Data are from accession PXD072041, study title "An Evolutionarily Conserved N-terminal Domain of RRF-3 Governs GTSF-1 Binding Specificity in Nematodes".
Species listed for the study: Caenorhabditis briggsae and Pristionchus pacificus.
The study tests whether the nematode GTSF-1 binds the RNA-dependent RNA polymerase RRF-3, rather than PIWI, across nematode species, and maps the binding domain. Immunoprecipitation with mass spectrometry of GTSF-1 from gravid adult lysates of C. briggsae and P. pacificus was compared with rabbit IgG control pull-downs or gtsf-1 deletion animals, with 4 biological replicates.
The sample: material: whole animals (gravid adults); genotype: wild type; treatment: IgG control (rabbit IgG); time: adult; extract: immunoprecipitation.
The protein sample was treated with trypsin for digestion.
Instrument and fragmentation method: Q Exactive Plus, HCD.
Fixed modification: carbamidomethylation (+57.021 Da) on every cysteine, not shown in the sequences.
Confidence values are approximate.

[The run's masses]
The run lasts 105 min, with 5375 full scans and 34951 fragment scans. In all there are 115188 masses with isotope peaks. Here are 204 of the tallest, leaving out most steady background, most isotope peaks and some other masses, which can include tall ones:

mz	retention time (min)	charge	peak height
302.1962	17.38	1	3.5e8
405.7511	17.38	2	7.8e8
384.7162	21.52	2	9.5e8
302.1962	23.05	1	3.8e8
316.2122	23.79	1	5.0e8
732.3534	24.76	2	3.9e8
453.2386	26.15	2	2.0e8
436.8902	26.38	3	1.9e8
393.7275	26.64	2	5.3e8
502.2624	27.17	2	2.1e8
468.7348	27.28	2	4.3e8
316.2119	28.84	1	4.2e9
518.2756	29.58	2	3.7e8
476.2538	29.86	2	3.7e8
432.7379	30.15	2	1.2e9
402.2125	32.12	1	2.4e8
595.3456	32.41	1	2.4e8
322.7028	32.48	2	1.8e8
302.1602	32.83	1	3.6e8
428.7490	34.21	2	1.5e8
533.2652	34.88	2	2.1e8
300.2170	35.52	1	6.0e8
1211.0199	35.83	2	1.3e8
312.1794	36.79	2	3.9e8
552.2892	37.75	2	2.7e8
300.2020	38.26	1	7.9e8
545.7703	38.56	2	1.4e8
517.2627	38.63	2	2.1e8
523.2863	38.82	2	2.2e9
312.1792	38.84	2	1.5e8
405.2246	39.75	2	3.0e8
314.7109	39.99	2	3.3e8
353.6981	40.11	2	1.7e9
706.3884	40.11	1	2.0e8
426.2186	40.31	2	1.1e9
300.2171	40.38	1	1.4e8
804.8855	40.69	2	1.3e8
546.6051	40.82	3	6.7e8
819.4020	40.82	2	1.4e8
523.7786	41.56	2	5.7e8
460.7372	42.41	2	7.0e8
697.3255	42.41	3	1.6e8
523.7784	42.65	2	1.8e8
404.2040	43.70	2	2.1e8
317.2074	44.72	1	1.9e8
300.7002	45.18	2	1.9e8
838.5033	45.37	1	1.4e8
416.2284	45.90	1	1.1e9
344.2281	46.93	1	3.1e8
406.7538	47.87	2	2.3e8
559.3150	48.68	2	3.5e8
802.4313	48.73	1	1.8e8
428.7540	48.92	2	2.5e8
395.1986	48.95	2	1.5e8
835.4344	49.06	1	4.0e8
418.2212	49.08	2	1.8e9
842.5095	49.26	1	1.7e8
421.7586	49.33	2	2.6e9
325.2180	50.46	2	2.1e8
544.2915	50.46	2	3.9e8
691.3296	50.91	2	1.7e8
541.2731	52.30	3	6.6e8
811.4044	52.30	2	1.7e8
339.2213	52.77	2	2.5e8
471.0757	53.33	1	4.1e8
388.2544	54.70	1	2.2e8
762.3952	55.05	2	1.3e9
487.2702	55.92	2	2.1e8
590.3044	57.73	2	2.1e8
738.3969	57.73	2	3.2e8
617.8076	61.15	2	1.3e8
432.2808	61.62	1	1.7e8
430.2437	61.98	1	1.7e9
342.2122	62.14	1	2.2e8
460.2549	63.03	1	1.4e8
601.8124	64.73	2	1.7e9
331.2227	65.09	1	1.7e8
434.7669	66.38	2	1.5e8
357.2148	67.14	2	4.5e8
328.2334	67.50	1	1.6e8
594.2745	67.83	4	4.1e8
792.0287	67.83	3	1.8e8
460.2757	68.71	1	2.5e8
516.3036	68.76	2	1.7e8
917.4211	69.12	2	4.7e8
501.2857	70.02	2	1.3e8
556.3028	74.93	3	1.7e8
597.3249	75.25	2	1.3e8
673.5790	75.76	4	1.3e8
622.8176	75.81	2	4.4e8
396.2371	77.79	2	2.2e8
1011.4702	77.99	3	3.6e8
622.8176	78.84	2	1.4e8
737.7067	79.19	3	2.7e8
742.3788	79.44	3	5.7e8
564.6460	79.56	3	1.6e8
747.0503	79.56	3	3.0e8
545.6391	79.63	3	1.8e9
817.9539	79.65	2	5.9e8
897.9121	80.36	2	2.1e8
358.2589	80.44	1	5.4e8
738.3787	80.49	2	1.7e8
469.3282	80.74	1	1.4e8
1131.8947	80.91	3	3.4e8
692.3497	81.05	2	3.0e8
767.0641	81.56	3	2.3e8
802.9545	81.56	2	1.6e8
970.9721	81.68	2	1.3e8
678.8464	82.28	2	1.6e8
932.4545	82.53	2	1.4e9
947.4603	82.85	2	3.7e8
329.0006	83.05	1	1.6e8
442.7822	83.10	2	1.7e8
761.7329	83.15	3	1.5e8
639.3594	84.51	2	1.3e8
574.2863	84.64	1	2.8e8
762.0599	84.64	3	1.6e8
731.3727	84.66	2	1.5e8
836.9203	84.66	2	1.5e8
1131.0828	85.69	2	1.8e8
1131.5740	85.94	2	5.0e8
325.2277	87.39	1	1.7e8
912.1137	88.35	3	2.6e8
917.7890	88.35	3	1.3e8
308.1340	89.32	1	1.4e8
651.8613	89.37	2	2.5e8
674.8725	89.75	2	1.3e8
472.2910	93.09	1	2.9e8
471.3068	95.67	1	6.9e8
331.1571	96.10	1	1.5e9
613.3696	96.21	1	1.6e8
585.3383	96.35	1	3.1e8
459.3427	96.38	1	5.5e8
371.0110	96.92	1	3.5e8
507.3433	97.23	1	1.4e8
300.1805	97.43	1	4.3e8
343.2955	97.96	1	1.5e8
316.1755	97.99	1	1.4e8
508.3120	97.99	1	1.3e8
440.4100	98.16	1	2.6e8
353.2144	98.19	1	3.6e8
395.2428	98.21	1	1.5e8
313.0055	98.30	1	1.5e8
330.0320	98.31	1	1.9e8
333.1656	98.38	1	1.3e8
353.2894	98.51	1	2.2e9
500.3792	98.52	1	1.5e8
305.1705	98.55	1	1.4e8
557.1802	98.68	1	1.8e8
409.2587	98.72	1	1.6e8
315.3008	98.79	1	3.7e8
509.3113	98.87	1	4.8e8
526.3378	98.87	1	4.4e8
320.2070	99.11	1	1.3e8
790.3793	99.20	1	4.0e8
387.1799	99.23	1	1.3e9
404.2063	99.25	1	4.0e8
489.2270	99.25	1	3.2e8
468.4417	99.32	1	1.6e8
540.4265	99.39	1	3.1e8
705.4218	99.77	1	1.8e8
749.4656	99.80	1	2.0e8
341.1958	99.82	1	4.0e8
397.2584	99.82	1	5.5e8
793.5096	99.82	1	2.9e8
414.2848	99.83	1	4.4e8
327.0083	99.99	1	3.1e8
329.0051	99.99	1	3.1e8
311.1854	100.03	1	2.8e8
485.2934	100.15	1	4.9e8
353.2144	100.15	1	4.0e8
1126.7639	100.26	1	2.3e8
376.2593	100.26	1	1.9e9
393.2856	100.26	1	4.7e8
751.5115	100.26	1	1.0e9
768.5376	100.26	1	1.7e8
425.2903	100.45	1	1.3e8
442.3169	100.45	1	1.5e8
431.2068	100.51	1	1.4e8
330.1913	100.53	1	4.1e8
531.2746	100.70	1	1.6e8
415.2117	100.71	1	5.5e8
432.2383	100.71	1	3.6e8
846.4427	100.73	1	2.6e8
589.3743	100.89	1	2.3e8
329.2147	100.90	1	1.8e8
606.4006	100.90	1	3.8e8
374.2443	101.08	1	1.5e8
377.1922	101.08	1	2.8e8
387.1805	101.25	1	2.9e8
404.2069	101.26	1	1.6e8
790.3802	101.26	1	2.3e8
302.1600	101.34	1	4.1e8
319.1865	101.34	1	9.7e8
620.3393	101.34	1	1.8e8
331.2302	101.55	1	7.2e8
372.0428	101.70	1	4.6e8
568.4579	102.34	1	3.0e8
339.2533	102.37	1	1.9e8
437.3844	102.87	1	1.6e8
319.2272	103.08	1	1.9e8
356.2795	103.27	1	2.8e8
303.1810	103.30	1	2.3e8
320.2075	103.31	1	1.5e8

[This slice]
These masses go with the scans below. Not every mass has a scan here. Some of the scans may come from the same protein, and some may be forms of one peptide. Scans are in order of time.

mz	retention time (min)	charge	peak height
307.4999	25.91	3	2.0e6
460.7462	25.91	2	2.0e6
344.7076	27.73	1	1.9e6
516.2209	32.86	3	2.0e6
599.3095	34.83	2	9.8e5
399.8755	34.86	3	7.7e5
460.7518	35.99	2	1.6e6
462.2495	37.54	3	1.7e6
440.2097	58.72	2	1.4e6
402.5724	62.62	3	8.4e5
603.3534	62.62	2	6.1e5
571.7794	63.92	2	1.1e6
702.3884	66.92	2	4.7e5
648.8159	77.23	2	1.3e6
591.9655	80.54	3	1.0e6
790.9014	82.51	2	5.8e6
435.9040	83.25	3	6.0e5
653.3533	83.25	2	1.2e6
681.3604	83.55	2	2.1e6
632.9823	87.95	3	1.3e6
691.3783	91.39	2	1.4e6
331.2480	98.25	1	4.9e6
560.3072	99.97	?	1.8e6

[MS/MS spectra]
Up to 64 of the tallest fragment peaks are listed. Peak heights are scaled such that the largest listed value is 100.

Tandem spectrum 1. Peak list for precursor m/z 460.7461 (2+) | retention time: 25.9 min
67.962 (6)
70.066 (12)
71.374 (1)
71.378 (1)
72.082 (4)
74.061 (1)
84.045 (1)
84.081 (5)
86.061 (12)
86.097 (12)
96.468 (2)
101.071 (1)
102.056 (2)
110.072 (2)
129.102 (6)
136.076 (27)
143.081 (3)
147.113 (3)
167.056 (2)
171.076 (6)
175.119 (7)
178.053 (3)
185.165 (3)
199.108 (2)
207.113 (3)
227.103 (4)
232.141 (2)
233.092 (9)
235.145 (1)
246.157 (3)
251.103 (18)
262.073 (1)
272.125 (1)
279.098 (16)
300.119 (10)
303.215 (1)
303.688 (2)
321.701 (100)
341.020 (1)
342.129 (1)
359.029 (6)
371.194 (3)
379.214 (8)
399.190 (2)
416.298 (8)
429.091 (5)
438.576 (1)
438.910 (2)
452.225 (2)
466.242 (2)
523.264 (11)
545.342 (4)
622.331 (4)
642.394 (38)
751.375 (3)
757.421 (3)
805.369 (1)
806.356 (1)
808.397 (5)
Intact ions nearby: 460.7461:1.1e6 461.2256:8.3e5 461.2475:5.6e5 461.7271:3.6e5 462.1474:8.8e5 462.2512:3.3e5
Fragment ions: 175.12: y1, 303.22: y2, 416.30: y3, 545.34: y4, 642.39: y5, 321.70: y5^2, 757.42: y6, 379.21: y6^2, 279.10: b2, 251.10: a2, 199.11: int(PE-CO), 227.10: int(PE), 342.13: int(DPE), 70.07: Imm-P, 84.05: Imm-E-H2O, 84.08: Imm-K-NH3, 86.10: Imm-L/I, 102.06: Imm-E, 136.08: Imm-Y
Candidate sequences:
1. YDPELKR | 95%
Protein: NADH dehydrogenase [ubiquinone] iron-sulfur protein 3, mitochondrial (WBGene00274084, A0A2A6BK40, Pristionchus pacificus)

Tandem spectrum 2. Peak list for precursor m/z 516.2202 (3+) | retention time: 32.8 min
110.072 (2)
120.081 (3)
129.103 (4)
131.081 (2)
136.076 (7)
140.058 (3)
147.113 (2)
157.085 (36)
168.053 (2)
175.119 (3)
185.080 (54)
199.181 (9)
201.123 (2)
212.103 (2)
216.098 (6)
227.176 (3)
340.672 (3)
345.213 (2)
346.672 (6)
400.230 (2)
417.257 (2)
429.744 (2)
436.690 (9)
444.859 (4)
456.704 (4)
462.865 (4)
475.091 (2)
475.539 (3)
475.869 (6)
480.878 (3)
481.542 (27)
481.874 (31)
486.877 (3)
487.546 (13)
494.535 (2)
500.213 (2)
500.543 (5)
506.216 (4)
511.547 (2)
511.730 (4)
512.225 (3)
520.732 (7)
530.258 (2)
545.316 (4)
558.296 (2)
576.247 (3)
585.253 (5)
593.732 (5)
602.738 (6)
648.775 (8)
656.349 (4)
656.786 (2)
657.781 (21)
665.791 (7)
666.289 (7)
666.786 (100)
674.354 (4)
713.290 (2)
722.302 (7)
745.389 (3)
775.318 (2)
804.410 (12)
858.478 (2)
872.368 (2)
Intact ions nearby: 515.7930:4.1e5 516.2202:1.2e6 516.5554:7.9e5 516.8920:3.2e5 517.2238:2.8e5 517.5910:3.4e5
Fragment ions: -
Candidate sequences: none found

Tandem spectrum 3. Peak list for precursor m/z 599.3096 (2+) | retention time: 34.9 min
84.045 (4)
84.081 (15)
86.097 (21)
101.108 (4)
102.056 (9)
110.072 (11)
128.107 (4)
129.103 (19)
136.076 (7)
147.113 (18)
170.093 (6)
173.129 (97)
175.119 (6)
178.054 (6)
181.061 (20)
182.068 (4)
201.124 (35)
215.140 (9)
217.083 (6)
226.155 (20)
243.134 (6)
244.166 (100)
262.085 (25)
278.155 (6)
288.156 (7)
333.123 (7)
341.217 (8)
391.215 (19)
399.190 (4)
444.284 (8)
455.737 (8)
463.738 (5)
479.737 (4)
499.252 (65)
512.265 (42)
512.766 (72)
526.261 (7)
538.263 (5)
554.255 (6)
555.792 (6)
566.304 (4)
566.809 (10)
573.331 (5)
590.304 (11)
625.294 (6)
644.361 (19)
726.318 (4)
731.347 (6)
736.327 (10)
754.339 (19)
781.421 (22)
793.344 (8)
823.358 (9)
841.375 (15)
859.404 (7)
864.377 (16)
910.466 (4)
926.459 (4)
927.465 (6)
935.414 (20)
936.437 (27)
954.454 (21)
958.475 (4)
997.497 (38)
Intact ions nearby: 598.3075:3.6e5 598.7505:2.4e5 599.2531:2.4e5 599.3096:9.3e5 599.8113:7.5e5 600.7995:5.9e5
Fragment ions: 147.11: y1, 244.17: y2, 444.28: y4, 573.33: y5, 644.36: y6, 781.42: y7, 391.22: y7^2, 910.47: y8, 455.74: y8^2, 997.50: y9, 499.25: y9^2, 555.79: y10^2, 201.12: b2, 288.16: b3, 554.26: b5, 625.29: b6, 754.34: b7, 841.38: b8, 954.45: b9, 526.26: b10^2, 129.10: y1-H2O, 226.16: y2-H2O, 399.19: b4-H2O, 736.33: b7-H2O, 823.36: b8-H2O, 936.44: b9-H2O, 173.13: a2, 926.46: a9, 590.30: precursor-H2O^2, 217.08: int(SE), 84.05: Imm-E-H2O, 84.08: Imm-K-NH3, 86.10: Imm-L/I, 101.11: Imm-K, 102.06: Imm-E, 110.07: Imm-H
Candidate sequences:
1. SISEHAESLPK | 99%
Protein: Amino_oxidase domain-containing protein (WBGene00099803, A0A2A6D2U2, Pristionchus pacificus)

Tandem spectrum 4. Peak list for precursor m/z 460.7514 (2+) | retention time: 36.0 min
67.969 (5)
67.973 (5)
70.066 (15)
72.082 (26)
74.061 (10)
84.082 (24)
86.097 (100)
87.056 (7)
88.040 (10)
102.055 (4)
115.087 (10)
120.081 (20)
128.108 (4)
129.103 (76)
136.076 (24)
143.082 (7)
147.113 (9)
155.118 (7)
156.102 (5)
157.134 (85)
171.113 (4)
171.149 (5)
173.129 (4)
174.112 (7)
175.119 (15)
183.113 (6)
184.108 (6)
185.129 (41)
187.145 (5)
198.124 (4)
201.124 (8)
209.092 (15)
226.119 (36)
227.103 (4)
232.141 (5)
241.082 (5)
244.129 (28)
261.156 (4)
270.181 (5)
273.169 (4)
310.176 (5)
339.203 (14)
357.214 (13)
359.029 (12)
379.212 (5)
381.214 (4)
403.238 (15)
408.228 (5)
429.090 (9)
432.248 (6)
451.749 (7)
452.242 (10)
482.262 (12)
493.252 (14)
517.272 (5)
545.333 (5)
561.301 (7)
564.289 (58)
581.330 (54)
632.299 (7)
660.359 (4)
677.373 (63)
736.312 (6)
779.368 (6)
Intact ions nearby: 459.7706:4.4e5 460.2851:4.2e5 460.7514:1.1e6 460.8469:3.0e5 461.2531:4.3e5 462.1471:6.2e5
Fragment ions: 175.12: y1, 232.14: y2, 379.21: y3, 493.25: y4, 564.29: y5, 677.37: y6, 403.24: y7^2, 244.13: b2, 357.21: b3, 226.12: b2-H2O, 227.10: b2-NH3, 339.20: b3-H2O, 88.04: a1, 451.75: precursor-H2O^2, 452.24: precursor-NH3^2, 157.13: int(LA-CO), 185.13: int(LA), 84.08: Imm-K-NH3, 86.10: Imm-L/I, 87.06: Imm-N, 120.08: Imm-F
Candidate sequences:
1. DKLANFGR | 99%
Protein: NADH dehydrogenase [ubiquinone] iron-sulfur protein 3, mitochondrial (WBGene00274084, A0A2A6BK40, Pristionchus pacificus)

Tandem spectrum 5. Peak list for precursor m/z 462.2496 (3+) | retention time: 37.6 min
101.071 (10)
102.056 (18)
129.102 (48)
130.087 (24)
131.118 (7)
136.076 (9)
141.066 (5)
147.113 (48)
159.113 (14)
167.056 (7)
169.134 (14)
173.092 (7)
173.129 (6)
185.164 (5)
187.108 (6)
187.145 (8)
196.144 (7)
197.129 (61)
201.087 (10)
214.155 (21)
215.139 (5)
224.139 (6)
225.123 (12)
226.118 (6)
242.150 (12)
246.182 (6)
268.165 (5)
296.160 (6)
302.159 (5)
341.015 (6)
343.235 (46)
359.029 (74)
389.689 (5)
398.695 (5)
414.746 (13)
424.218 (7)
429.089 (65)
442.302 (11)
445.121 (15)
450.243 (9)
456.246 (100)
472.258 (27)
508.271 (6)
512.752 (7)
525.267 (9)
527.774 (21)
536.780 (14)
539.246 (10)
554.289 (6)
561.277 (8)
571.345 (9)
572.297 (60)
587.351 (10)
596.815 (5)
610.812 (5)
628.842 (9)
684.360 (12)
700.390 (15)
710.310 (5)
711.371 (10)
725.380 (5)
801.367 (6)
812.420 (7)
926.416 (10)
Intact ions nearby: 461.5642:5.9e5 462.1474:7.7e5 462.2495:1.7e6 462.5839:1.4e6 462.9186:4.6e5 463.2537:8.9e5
Fragment ions: -
Candidate sequences: none found

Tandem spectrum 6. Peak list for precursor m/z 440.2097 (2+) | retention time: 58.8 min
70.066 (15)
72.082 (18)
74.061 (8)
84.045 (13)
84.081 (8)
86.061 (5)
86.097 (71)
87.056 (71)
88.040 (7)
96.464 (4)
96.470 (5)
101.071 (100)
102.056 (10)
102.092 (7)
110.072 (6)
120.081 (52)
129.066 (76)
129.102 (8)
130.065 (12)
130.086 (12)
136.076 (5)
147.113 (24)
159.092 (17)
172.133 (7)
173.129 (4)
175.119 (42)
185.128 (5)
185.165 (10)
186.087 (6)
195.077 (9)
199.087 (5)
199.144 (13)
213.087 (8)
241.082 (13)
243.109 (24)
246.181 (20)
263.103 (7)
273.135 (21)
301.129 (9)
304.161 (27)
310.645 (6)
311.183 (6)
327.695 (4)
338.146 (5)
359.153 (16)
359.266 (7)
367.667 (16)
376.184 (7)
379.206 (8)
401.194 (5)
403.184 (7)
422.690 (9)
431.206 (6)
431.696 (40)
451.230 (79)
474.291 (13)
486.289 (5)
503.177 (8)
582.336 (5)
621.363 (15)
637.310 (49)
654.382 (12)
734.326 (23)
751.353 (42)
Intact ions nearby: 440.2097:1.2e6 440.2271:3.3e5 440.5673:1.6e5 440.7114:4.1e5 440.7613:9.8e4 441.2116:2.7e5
Fragment ions: 175.12: y1, 304.16: y2, 451.23: y3, 637.31: y4, 751.35: y5, 376.18: y5^2, 129.07: b2, 243.11: b3, 310.65: y4-NH3^2, 734.33: y5-NH3, 367.67: y5-NH3^2, 403.18: y6-NH3^2, 101.07: a2, 431.21: precursor-H2O^2, 431.70: precursor-NH3^2, 186.09: int(AN), 273.14: int(NW-CO), 301.13: int(NW), 84.05: Imm-E-H2O, 87.06: Imm-N, 102.06: Imm-E, 120.08: Imm-F, 159.09: Imm-W
Candidate sequences:
1. GANWFER | 98%
Protein: NADH dehydrogenase [ubiquinone] iron-sulfur protein 3, mitochondrial (WBGene00274084, A0A2A6BK40, Pristionchus pacificus)

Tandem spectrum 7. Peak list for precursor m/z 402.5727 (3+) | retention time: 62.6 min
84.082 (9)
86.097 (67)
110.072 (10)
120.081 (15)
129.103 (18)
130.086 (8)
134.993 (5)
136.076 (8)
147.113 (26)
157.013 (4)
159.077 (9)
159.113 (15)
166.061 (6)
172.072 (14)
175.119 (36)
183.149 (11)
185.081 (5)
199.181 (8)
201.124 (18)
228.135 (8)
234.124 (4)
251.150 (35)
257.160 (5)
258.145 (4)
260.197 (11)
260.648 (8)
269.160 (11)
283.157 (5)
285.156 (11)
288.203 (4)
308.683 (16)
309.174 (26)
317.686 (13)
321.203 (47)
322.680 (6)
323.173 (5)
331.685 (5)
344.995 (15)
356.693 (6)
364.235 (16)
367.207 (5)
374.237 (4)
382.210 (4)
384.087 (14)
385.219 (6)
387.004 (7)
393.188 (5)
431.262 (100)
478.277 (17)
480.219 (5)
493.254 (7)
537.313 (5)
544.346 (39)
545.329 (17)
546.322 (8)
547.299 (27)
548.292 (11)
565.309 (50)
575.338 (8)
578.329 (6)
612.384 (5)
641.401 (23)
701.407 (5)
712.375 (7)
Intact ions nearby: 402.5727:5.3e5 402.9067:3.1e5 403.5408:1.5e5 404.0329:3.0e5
Fragment ions: 147.11: y1, 260.20: y2, 374.24: y3, 431.26: y4, 544.35: y5, 641.40: y6, 321.20: y6^2, 251.15: b2, 364.24: b3, 478.28: b4, 565.31: b5, 283.16: b5^2, 331.69: b6^2, 129.10: y1-H2O, 130.09: y1-NH3, 547.30: b5-H2O, 322.68: b6-H2O^2, 323.17: b6-NH3^2, 537.31: a5, 172.07: int(GN), 228.14: int(LN), 285.16: int(IGN), 382.21: int(PIGN), 84.08: Imm-K-NH3, 86.10: Imm-L/I, 110.07: Imm-H
Candidate sequences:
1. LHLNSPIGNIK | 99%
Protein: Amino_oxidase domain-containing protein (WBGene00099803, A0A2A6D2U2, Pristionchus pacificus)

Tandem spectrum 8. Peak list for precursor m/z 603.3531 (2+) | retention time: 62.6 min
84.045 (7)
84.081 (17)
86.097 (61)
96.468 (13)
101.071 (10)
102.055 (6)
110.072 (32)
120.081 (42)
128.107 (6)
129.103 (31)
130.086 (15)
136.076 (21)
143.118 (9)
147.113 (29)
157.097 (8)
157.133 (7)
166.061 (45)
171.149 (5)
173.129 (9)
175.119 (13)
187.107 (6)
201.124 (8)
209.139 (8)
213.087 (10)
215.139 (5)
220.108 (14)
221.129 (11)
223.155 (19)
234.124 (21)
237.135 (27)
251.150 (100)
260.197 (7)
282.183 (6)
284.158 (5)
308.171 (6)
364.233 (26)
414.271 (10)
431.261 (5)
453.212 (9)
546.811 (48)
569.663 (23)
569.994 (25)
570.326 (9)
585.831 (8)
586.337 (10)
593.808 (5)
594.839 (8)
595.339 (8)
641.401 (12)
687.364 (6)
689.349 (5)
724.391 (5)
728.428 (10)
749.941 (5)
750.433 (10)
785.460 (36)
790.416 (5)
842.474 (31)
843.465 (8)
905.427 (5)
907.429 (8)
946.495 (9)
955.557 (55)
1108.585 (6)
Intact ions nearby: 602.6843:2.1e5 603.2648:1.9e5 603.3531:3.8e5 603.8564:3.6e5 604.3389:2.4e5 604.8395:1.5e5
The same neutral mass as scan 7, at another charge and at about the same time. The peaks in common include scan 7's b2, b3, y1, y2, y4 and y6.
Fragment ions: 147.11: y1, 260.20: y2, 431.26: y4, 641.40: y6, 728.43: y7, 842.47: y8, 955.56: y9, 546.81: y10^2, 251.15: b2, 364.23: b3, 129.10: y1-H2O, 130.09: y1-NH3, 223.16: a2, 594.84: precursor-NH3^2, 84.08: Imm-K-NH3, 86.10: Imm-L/I, 110.07: Imm-H, 595.34: precursor-NH3^2 13C
Candidate sequences:
1. LHLNSPIGNIK | 99%
Protein: Amino_oxidase domain-containing protein (WBGene00099803, A0A2A6D2U2, Pristionchus pacificus)

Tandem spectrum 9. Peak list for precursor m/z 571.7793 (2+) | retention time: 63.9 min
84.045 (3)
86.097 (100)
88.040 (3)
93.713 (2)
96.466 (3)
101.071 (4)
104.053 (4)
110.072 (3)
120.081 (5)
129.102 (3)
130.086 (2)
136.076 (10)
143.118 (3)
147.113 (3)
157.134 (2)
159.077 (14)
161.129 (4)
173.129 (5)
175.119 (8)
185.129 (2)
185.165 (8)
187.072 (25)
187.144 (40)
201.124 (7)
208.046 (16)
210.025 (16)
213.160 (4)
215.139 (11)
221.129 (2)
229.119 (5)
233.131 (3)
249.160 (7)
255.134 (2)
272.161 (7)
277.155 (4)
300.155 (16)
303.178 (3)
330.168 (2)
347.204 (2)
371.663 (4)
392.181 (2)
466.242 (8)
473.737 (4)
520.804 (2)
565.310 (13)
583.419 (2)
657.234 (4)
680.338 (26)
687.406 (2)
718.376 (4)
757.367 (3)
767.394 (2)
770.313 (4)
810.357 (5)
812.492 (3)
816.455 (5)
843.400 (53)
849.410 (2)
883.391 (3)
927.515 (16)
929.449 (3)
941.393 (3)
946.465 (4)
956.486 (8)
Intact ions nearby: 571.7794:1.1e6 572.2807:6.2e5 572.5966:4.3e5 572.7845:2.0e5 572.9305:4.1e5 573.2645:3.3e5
Fragment ions: 175.12: y1, 303.18: y2, 466.24: y3, 565.31: y4, 680.34: y5, 843.40: y6, 956.49: y7, 187.07: b2, 300.16: b3, 88.04: a1, 159.08: a2, 272.16: a3, 157.13: int(AI-CO), 185.13: int(AI), 249.16: int(IY-CO), 277.16: int(IY), 392.18: int(IYD), 84.05: Imm-Q-NH3, 86.10: Imm-L/I, 101.07: Imm-Q, 136.08: Imm-Y
Candidate sequences:
1. DAIYDVYQR | 99%
Protein: Amino_oxidase domain-containing protein (WBGene00099803, A0A2A6D2U2, Pristionchus pacificus)
Probably co-isolated: M(ox)DEHQIPMEELATR/3 at m/z 572.60, with 347.20: y3, 657.23: b5, 718.38: y6, 770.31: b6, 849.41: y7, 946.47: y8

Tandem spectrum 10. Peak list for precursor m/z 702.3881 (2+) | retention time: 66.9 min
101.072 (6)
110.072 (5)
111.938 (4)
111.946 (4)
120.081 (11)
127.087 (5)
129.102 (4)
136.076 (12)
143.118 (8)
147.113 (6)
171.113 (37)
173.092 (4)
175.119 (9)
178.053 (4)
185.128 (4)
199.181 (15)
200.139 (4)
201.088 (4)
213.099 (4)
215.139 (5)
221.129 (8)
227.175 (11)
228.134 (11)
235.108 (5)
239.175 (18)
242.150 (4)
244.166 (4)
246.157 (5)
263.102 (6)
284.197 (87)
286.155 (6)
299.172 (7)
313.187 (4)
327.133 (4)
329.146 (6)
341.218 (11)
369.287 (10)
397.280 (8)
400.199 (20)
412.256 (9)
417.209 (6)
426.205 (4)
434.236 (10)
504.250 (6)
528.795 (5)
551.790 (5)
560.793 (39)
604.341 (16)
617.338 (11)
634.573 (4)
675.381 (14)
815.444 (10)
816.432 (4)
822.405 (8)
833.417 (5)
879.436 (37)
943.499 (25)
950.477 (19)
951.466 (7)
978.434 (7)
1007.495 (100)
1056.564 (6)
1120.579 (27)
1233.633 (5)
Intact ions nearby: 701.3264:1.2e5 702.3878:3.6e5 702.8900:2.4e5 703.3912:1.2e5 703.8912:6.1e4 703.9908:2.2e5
Fragment ions: 175.12: y1, 246.16: y2, 434.24: y4, 604.34: y6, 675.38: y7, 879.44: y9, 950.48: y10, 1007.50: y11, 504.25: y11^2, 1120.58: y12, 560.79: y12^2, 617.34: y13^2, 171.11: b2, 284.20: b3, 397.28: b4, 417.21: y4-NH3, 943.50: y11-CH4SO, 528.80: y12-CH4SO^2, 551.79: y12-H2O^2, 143.12: a2, 369.29: a4, 173.09: int(TA), 185.13: int(AI), 199.18: int(II-CO), 227.18: int(II), 242.15: int(IGA), 299.17: int(IGAG)
Candidate sequences:
1. VAIIGAGM(ox)AGLSTAR | 99%
Protein: Amino_oxidase domain-containing protein (WBGene00099803, A0A2A6D2U2, Pristionchus pacificus)

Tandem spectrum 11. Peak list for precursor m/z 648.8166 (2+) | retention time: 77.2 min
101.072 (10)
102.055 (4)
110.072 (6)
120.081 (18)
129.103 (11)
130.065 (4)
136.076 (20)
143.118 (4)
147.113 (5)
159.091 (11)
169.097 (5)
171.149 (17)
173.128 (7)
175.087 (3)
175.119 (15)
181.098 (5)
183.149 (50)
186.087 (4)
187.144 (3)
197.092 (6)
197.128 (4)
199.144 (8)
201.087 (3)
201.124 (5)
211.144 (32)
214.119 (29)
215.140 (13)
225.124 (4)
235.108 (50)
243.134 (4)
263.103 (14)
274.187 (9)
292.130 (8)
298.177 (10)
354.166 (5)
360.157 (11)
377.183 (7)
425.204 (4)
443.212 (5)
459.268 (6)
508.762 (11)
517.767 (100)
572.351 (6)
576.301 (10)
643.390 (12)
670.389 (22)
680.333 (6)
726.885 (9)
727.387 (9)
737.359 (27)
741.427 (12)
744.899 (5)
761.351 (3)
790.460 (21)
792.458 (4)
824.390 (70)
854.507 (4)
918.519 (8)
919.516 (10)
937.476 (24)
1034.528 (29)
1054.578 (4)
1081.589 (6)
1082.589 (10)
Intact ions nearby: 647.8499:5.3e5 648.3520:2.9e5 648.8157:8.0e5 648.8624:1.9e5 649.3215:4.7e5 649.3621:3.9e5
Fragment ions: 175.12: y1, 274.19: y2, 680.33: y5, 737.36: y6, 824.39: y7, 937.48: y8, 1034.53: y9, 517.77: y9^2, 263.10: b2, 360.16: b3, 508.76: y9-H2O^2, 235.11: a2, 173.13: int(LS-CO), 183.15: int(PL-CO), 201.12: int(LS), 211.14: int(PL), 298.18: int(PLS), 102.06: Imm-E, 120.08: Imm-F, 136.08: Imm-Y
Candidate sequences:
1. DFPLSGYNEVR | 99%
Protein: NADH dehydrogenase [ubiquinone] iron-sulfur protein 3, mitochondrial (WBGene00274084, A0A2A6BK40, Pristionchus pacificus)
Probably co-isolated: EIEALAPGVEIR/2 at m/z 648.86, with 243.13: b2, 443.21: b4, 670.39: y6, 741.43: y7, 854.51: y8

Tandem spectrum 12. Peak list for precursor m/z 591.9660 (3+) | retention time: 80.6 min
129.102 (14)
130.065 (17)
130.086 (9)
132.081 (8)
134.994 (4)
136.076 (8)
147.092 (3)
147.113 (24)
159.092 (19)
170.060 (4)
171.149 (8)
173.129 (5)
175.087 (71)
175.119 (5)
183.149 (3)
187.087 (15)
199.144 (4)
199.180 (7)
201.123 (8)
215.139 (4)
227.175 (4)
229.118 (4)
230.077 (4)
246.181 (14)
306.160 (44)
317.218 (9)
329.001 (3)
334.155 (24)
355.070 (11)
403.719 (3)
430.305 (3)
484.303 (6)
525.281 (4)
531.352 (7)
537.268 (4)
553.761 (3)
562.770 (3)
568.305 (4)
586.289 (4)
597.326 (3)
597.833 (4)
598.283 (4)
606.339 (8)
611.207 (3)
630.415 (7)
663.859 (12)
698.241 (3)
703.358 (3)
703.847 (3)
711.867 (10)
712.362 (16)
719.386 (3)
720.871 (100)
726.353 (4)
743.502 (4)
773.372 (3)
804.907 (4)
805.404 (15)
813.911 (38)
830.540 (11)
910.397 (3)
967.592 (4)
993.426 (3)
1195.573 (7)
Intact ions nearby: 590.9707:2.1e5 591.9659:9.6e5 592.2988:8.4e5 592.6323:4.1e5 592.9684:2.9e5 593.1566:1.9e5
Fragment ions: 147.11: y1, 246.18: y2, 317.22: y3, 430.31: y4, 531.35: y5, 630.42: y6, 743.50: y7, 830.54: y8, 967.59: y9, 484.30: y9^2, 606.34: y11^2, 663.86: y12^2, 720.87: y13^2, 813.91: y14^2, 334.16: b2, 129.10: y1-H2O, 130.09: y1-NH3, 597.33: y11-H2O^2, 711.87: y13-H2O^2, 712.36: y13-NH3^2, 804.91: y14-H2O^2, 805.40: y14-NH3^2, 306.16: a2, 586.29: precursor-NH3^3, 173.13: int(SI-CO), 201.12: int(SI), 215.14: int(TL), 230.08: int(ND), 159.09: Imm-W, 597.83: y11-H2O^2 13C
Candidate sequences:
1. FWNDEDHSIVTLAVK | 99%
Protein: Amino_oxidase domain-containing protein (WBGene00099803, A0A2A6D2U2, Pristionchus pacificus)

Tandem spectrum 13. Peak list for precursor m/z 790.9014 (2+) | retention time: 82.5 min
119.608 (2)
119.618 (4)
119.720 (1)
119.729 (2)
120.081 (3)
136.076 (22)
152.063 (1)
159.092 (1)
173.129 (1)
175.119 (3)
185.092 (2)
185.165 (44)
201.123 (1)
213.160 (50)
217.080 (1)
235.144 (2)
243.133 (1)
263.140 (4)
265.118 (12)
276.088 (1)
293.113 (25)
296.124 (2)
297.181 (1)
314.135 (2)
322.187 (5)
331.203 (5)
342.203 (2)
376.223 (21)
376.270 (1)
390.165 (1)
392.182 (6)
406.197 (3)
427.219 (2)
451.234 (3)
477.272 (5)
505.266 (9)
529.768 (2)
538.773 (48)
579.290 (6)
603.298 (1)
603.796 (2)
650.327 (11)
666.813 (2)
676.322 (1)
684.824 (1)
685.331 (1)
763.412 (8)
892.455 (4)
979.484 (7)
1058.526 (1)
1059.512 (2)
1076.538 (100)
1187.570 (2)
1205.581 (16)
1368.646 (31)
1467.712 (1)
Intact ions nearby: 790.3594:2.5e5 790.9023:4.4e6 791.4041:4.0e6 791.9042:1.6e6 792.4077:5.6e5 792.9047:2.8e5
Fragment ions: 175.12: y1, 322.19: y2, 451.23: y3, 579.29: y4, 650.33: y5, 763.41: y6, 892.46: y7, 979.48: y8, 1076.54: y9, 538.77: y9^2, 1205.58: y10, 603.30: y10^2, 1368.65: y11, 684.82: y11^2, 1467.71: y12, 213.16: b2, 376.22: b3, 505.27: b4, 1058.53: y9-H2O, 1059.51: y9-NH3, 529.77: y9-H2O^2, 1187.57: y10-H2O, 185.17: a2, 477.27: a4, 185.09: int(PS), 217.08: int(SE), 235.14: int(VY-CO), 243.13: int(EL), 263.14: int(VY), 265.12: int(YE-CO), 293.11: int(YE), 296.12: int(EPS-H2O), 314.14: int(EPS), 390.17: int(YEP), 392.18: int(VYE), 427.22: int(PSEL), 120.08: Imm-F, 136.08: Imm-Y, 603.80: y10^2 13C, 685.33: y11^2 13C
Candidate sequences:
1. IVYEPSELAQEFR | 99%
Protein: NADH dehydrogenase [ubiquinone] iron-sulfur protein 3, mitochondrial (WBGene00274084, A0A2A6BK40, Pristionchus pacificus)

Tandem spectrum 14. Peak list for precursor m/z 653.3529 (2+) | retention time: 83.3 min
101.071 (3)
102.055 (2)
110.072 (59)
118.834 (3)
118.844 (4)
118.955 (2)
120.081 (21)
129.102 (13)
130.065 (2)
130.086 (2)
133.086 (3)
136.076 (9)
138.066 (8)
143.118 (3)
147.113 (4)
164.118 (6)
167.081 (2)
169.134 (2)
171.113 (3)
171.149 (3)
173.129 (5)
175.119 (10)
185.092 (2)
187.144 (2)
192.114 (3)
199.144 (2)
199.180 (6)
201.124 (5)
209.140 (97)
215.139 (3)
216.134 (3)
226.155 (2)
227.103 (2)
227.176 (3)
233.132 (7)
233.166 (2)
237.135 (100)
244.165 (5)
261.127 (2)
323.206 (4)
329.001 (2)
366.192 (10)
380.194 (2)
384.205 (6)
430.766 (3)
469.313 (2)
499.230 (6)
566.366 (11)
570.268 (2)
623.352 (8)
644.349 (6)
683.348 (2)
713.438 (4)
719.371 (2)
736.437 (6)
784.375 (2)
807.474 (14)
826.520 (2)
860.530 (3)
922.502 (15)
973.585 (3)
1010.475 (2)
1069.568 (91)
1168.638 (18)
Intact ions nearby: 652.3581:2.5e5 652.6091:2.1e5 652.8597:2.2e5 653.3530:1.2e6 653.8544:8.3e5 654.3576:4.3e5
Fragment ions: 175.12: y1, 623.35: y5, 736.44: y6, 807.47: y7, 922.50: y8, 1069.57: y9, 1168.64: y10, 237.14: b2, 384.21: b3, 499.23: b4, 570.27: b5, 683.35: b6, 366.19: b3-H2O, 209.14: a2, 644.35: precursor-H2O^2, 173.13: int(LS-CO), 187.14: int(LT-CO), 201.12: int(LS), 215.14: int(LT), 110.07: Imm-H, 120.08: Imm-F
Candidate sequences:
1. HVFDALSLTFR | 99%
Protein: Amino_oxidase domain-containing protein (WBGene00099803, A0A2A6D2U2, Pristionchus pacificus)

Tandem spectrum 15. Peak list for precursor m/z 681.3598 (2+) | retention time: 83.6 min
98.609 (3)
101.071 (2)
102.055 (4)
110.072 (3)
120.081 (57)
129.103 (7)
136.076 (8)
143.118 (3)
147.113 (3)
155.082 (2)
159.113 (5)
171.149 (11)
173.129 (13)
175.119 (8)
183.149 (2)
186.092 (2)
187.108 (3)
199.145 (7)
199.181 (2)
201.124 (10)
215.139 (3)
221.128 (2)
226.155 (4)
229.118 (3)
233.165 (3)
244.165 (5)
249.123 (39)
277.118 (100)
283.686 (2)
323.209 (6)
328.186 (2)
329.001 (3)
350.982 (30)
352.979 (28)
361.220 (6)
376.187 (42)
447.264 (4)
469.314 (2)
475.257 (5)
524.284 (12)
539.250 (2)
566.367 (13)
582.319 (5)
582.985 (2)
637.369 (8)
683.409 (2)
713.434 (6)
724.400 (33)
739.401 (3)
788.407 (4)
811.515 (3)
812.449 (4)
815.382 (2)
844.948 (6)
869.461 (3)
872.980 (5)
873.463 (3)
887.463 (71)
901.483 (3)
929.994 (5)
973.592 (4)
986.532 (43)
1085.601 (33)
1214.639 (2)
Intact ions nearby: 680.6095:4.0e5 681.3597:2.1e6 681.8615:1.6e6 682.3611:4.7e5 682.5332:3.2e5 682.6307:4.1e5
Fragment ions: 175.12: y1, 361.22: y3, 524.28: y4, 637.37: y5, 724.40: y6, 887.46: y7, 986.53: y8, 1085.60: y9, 1214.64: y10, 277.12: b2, 376.19: b3, 475.26: b4, 249.12: a2, 447.26: a4, 159.11: int(SV-CO), 171.15: int(VV-CO), 173.13: int(SL-CO), 187.11: int(SV), 199.15: int(VV), 201.12: int(SL), 229.12: int(EV), 328.19: int(EVV), 102.06: Imm-E, 120.08: Imm-F, 136.08: Imm-Y
Candidate sequences:
1. FEVVYSLYSVR | 99%
Protein: NADH dehydrogenase [ubiquinone] iron-sulfur protein 3, mitochondrial (WBGene00274084, A0A2A6BK40, Pristionchus pacificus)

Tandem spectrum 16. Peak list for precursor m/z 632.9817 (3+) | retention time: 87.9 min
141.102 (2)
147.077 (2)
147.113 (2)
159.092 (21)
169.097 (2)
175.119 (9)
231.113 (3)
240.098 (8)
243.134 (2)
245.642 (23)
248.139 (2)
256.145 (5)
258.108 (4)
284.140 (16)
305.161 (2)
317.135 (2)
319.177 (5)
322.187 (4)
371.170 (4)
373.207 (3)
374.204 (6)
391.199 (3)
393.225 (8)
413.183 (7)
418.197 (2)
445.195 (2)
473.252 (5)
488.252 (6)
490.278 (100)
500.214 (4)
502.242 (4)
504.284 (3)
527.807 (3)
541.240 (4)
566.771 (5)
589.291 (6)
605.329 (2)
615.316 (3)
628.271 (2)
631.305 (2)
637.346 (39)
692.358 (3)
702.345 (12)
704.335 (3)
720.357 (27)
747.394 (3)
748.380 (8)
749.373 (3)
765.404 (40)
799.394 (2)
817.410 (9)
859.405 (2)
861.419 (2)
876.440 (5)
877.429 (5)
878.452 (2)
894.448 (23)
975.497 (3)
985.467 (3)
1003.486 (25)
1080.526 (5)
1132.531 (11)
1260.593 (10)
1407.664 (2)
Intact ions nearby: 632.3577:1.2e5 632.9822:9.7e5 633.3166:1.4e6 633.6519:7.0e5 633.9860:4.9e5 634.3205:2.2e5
Fragment ions: 175.12: y1, 322.19: y2, 393.23: y3, 490.28: y4, 245.64: y4^2, 637.35: y5, 319.18: y5^2, 765.40: y6, 894.45: y7, 1080.53: y8, 589.29: y9^2, 391.20: b3, 504.28: b4, 720.36: b6, 817.41: b7, 1003.49: b8, 1132.53: b9, 566.77: b9^2, 1260.59: b10, 1407.66: b11, 704.34: b11^2, 305.16: y2-NH3, 473.25: y4-NH3, 748.38: y6-NH3, 876.44: y7-H2O, 877.43: y7-NH3, 615.32: b5-H2O, 702.35: b6-H2O, 799.39: b7-H2O, 692.36: a6, 975.50: a8, 141.10: int(PA-CO), 169.10: int(PA), 240.10: int(EQ-H2O), 243.13: int(LE), 256.15: int(PW-CO), 258.11: int(EQ), 284.14: int(PW), 371.17: int(SPW), 413.18: int(PWE), 445.20: int(DLES), 500.21: int(ESPW), 541.24: int(PWEQ), 159.09: Imm-W
Candidate sequences:
1. KFDLESPWEQFPAFR | 99%
Protein: NADH dehydrogenase [ubiquinone] iron-sulfur protein 3, mitochondrial (WBGene00274084, A0A2A6BK40, Pristionchus pacificus)

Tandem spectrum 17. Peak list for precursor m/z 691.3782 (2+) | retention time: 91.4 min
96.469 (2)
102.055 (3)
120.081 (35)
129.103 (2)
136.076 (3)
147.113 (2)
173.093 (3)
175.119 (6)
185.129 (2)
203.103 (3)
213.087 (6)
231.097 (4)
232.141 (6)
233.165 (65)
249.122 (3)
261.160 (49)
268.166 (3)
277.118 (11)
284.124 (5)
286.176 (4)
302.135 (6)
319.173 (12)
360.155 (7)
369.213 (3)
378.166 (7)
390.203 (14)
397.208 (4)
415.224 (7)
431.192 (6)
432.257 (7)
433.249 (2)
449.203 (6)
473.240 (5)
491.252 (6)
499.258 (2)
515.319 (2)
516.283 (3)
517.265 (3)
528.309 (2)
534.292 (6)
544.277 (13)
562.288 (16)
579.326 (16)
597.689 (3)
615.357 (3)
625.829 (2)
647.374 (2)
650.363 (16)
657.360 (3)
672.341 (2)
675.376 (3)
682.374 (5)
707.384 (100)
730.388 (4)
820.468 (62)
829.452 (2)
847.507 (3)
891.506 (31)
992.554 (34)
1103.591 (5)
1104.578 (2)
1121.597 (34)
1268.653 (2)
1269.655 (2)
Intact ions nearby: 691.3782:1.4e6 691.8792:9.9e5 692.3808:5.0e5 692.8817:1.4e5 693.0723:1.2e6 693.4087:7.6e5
Fragment ions: 175.12: y1, 232.14: y2, 319.17: y3, 432.26: y4, 579.33: y5, 650.36: y6, 707.38: y7, 820.47: y8, 891.51: y9, 992.55: y10, 1121.60: y11, 261.16: b2, 390.20: b3, 491.25: b4, 562.29: b5, 675.38: b6, 1103.59: y11-H2O, 1104.58: y11-NH3, 625.83: y12-H2O^2, 473.24: b4-H2O, 544.28: b5-H2O, 657.36: b6-H2O, 233.17: a2, 534.29: a5, 647.37: a6, 682.37: precursor-H2O^2, 173.09: int(TA), 185.13: int(AI), 203.10: int(ET-CO), 213.09: int(ET-H2O), 231.10: int(ET), 249.12: int(FE-CO), 268.17: int(TAI-H2O), 277.12: int(FE), 284.12: int(ETA-H2O), 286.18: int(TAI), 302.14: int(ETA), 360.16: int(FET-H2O), 378.17: int(FET), 449.20: int(FETA), 102.06: Imm-E, 120.08: Imm-F
Candidate sequences:
1. LFETAIGAFLSGR | 99%
Protein: a variant or close relative of Amino_oxidase domain-containing protein (WBGene00099803, A0A2A6D2U2, Pristionchus pacificus)

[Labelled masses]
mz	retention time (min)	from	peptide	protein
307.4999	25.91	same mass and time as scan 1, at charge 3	YDPELKR	NADH dehydrogenase [ubiquinone] iron-sulfur protein 3, mitochondrial (A0A2A6BK40)
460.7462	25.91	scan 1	YDPELKR	NADH dehydrogenase [ubiquinone] iron-sulfur protein 3, mitochondrial (A0A2A6BK40)
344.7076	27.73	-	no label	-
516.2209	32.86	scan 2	no label	-
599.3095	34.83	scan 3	SISEHAESLPK	Amino_oxidase domain-containing protein (A0A2A6D2U2)
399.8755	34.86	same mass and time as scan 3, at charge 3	SISEHAESLPK	Amino_oxidase domain-containing protein (A0A2A6D2U2)
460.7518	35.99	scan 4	DKLANFGR	NADH dehydrogenase [ubiquinone] iron-sulfur protein 3, mitochondrial (A0A2A6BK40)
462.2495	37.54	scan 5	no label	-
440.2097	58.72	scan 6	GANWFER	NADH dehydrogenase [ubiquinone] iron-sulfur protein 3, mitochondrial (A0A2A6BK40)
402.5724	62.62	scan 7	LHLNSPIGNIK	Amino_oxidase domain-containing protein (A0A2A6D2U2)
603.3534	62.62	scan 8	LHLNSPIGNIK	Amino_oxidase domain-containing protein (A0A2A6D2U2)
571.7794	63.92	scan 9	DAIYDVYQR	Amino_oxidase domain-containing protein (A0A2A6D2U2)
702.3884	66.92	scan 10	VAIIGAGM(ox)AGLSTAR	Amino_oxidase domain-containing protein (A0A2A6D2U2)
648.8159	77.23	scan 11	DFPLSGYNEVR	NADH dehydrogenase [ubiquinone] iron-sulfur protein 3, mitochondrial (A0A2A6BK40)
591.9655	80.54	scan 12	FWNDEDHSIVTLAVK	Amino_oxidase domain-containing protein (A0A2A6D2U2)
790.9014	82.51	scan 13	IVYEPSELAQEFR	NADH dehydrogenase [ubiquinone] iron-sulfur protein 3, mitochondrial (A0A2A6BK40)
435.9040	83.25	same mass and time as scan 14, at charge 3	HVFDALSLTFR	Amino_oxidase domain-containing protein (A0A2A6D2U2)
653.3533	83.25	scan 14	HVFDALSLTFR	Amino_oxidase domain-containing protein (A0A2A6D2U2)
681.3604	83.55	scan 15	FEVVYSLYSVR	NADH dehydrogenase [ubiquinone] iron-sulfur protein 3, mitochondrial (A0A2A6BK40)
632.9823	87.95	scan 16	KFDLESPWEQFPAFR	NADH dehydrogenase [ubiquinone] iron-sulfur protein 3, mitochondrial (A0A2A6BK40)
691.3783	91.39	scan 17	LFETAIGAFLSGR	a variant or close relative of Amino_oxidase domain-containing protein (A0A2A6D2U2)
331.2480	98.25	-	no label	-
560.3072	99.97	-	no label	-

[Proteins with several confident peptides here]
- Scans 1, 4, 6, 11, 13, 15 and 16: 7 peptides of NADH dehydrogenase [ubiquinone] iron-sulfur protein 3, mitochondrial (WBGene00274084, A0A2A6BK40, Pristionchus pacificus). These scans cover residues 43-50, 113-123, 149-155 and 188-233 of its 252 residues.
- Scans 3, 7, 8, 9, 10, 12, 14 and 17: 7 peptides of Amino_oxidase domain-containing protein (WBGene00099803, A0A2A6D2U2, Pristionchus pacificus) or of its close relatives.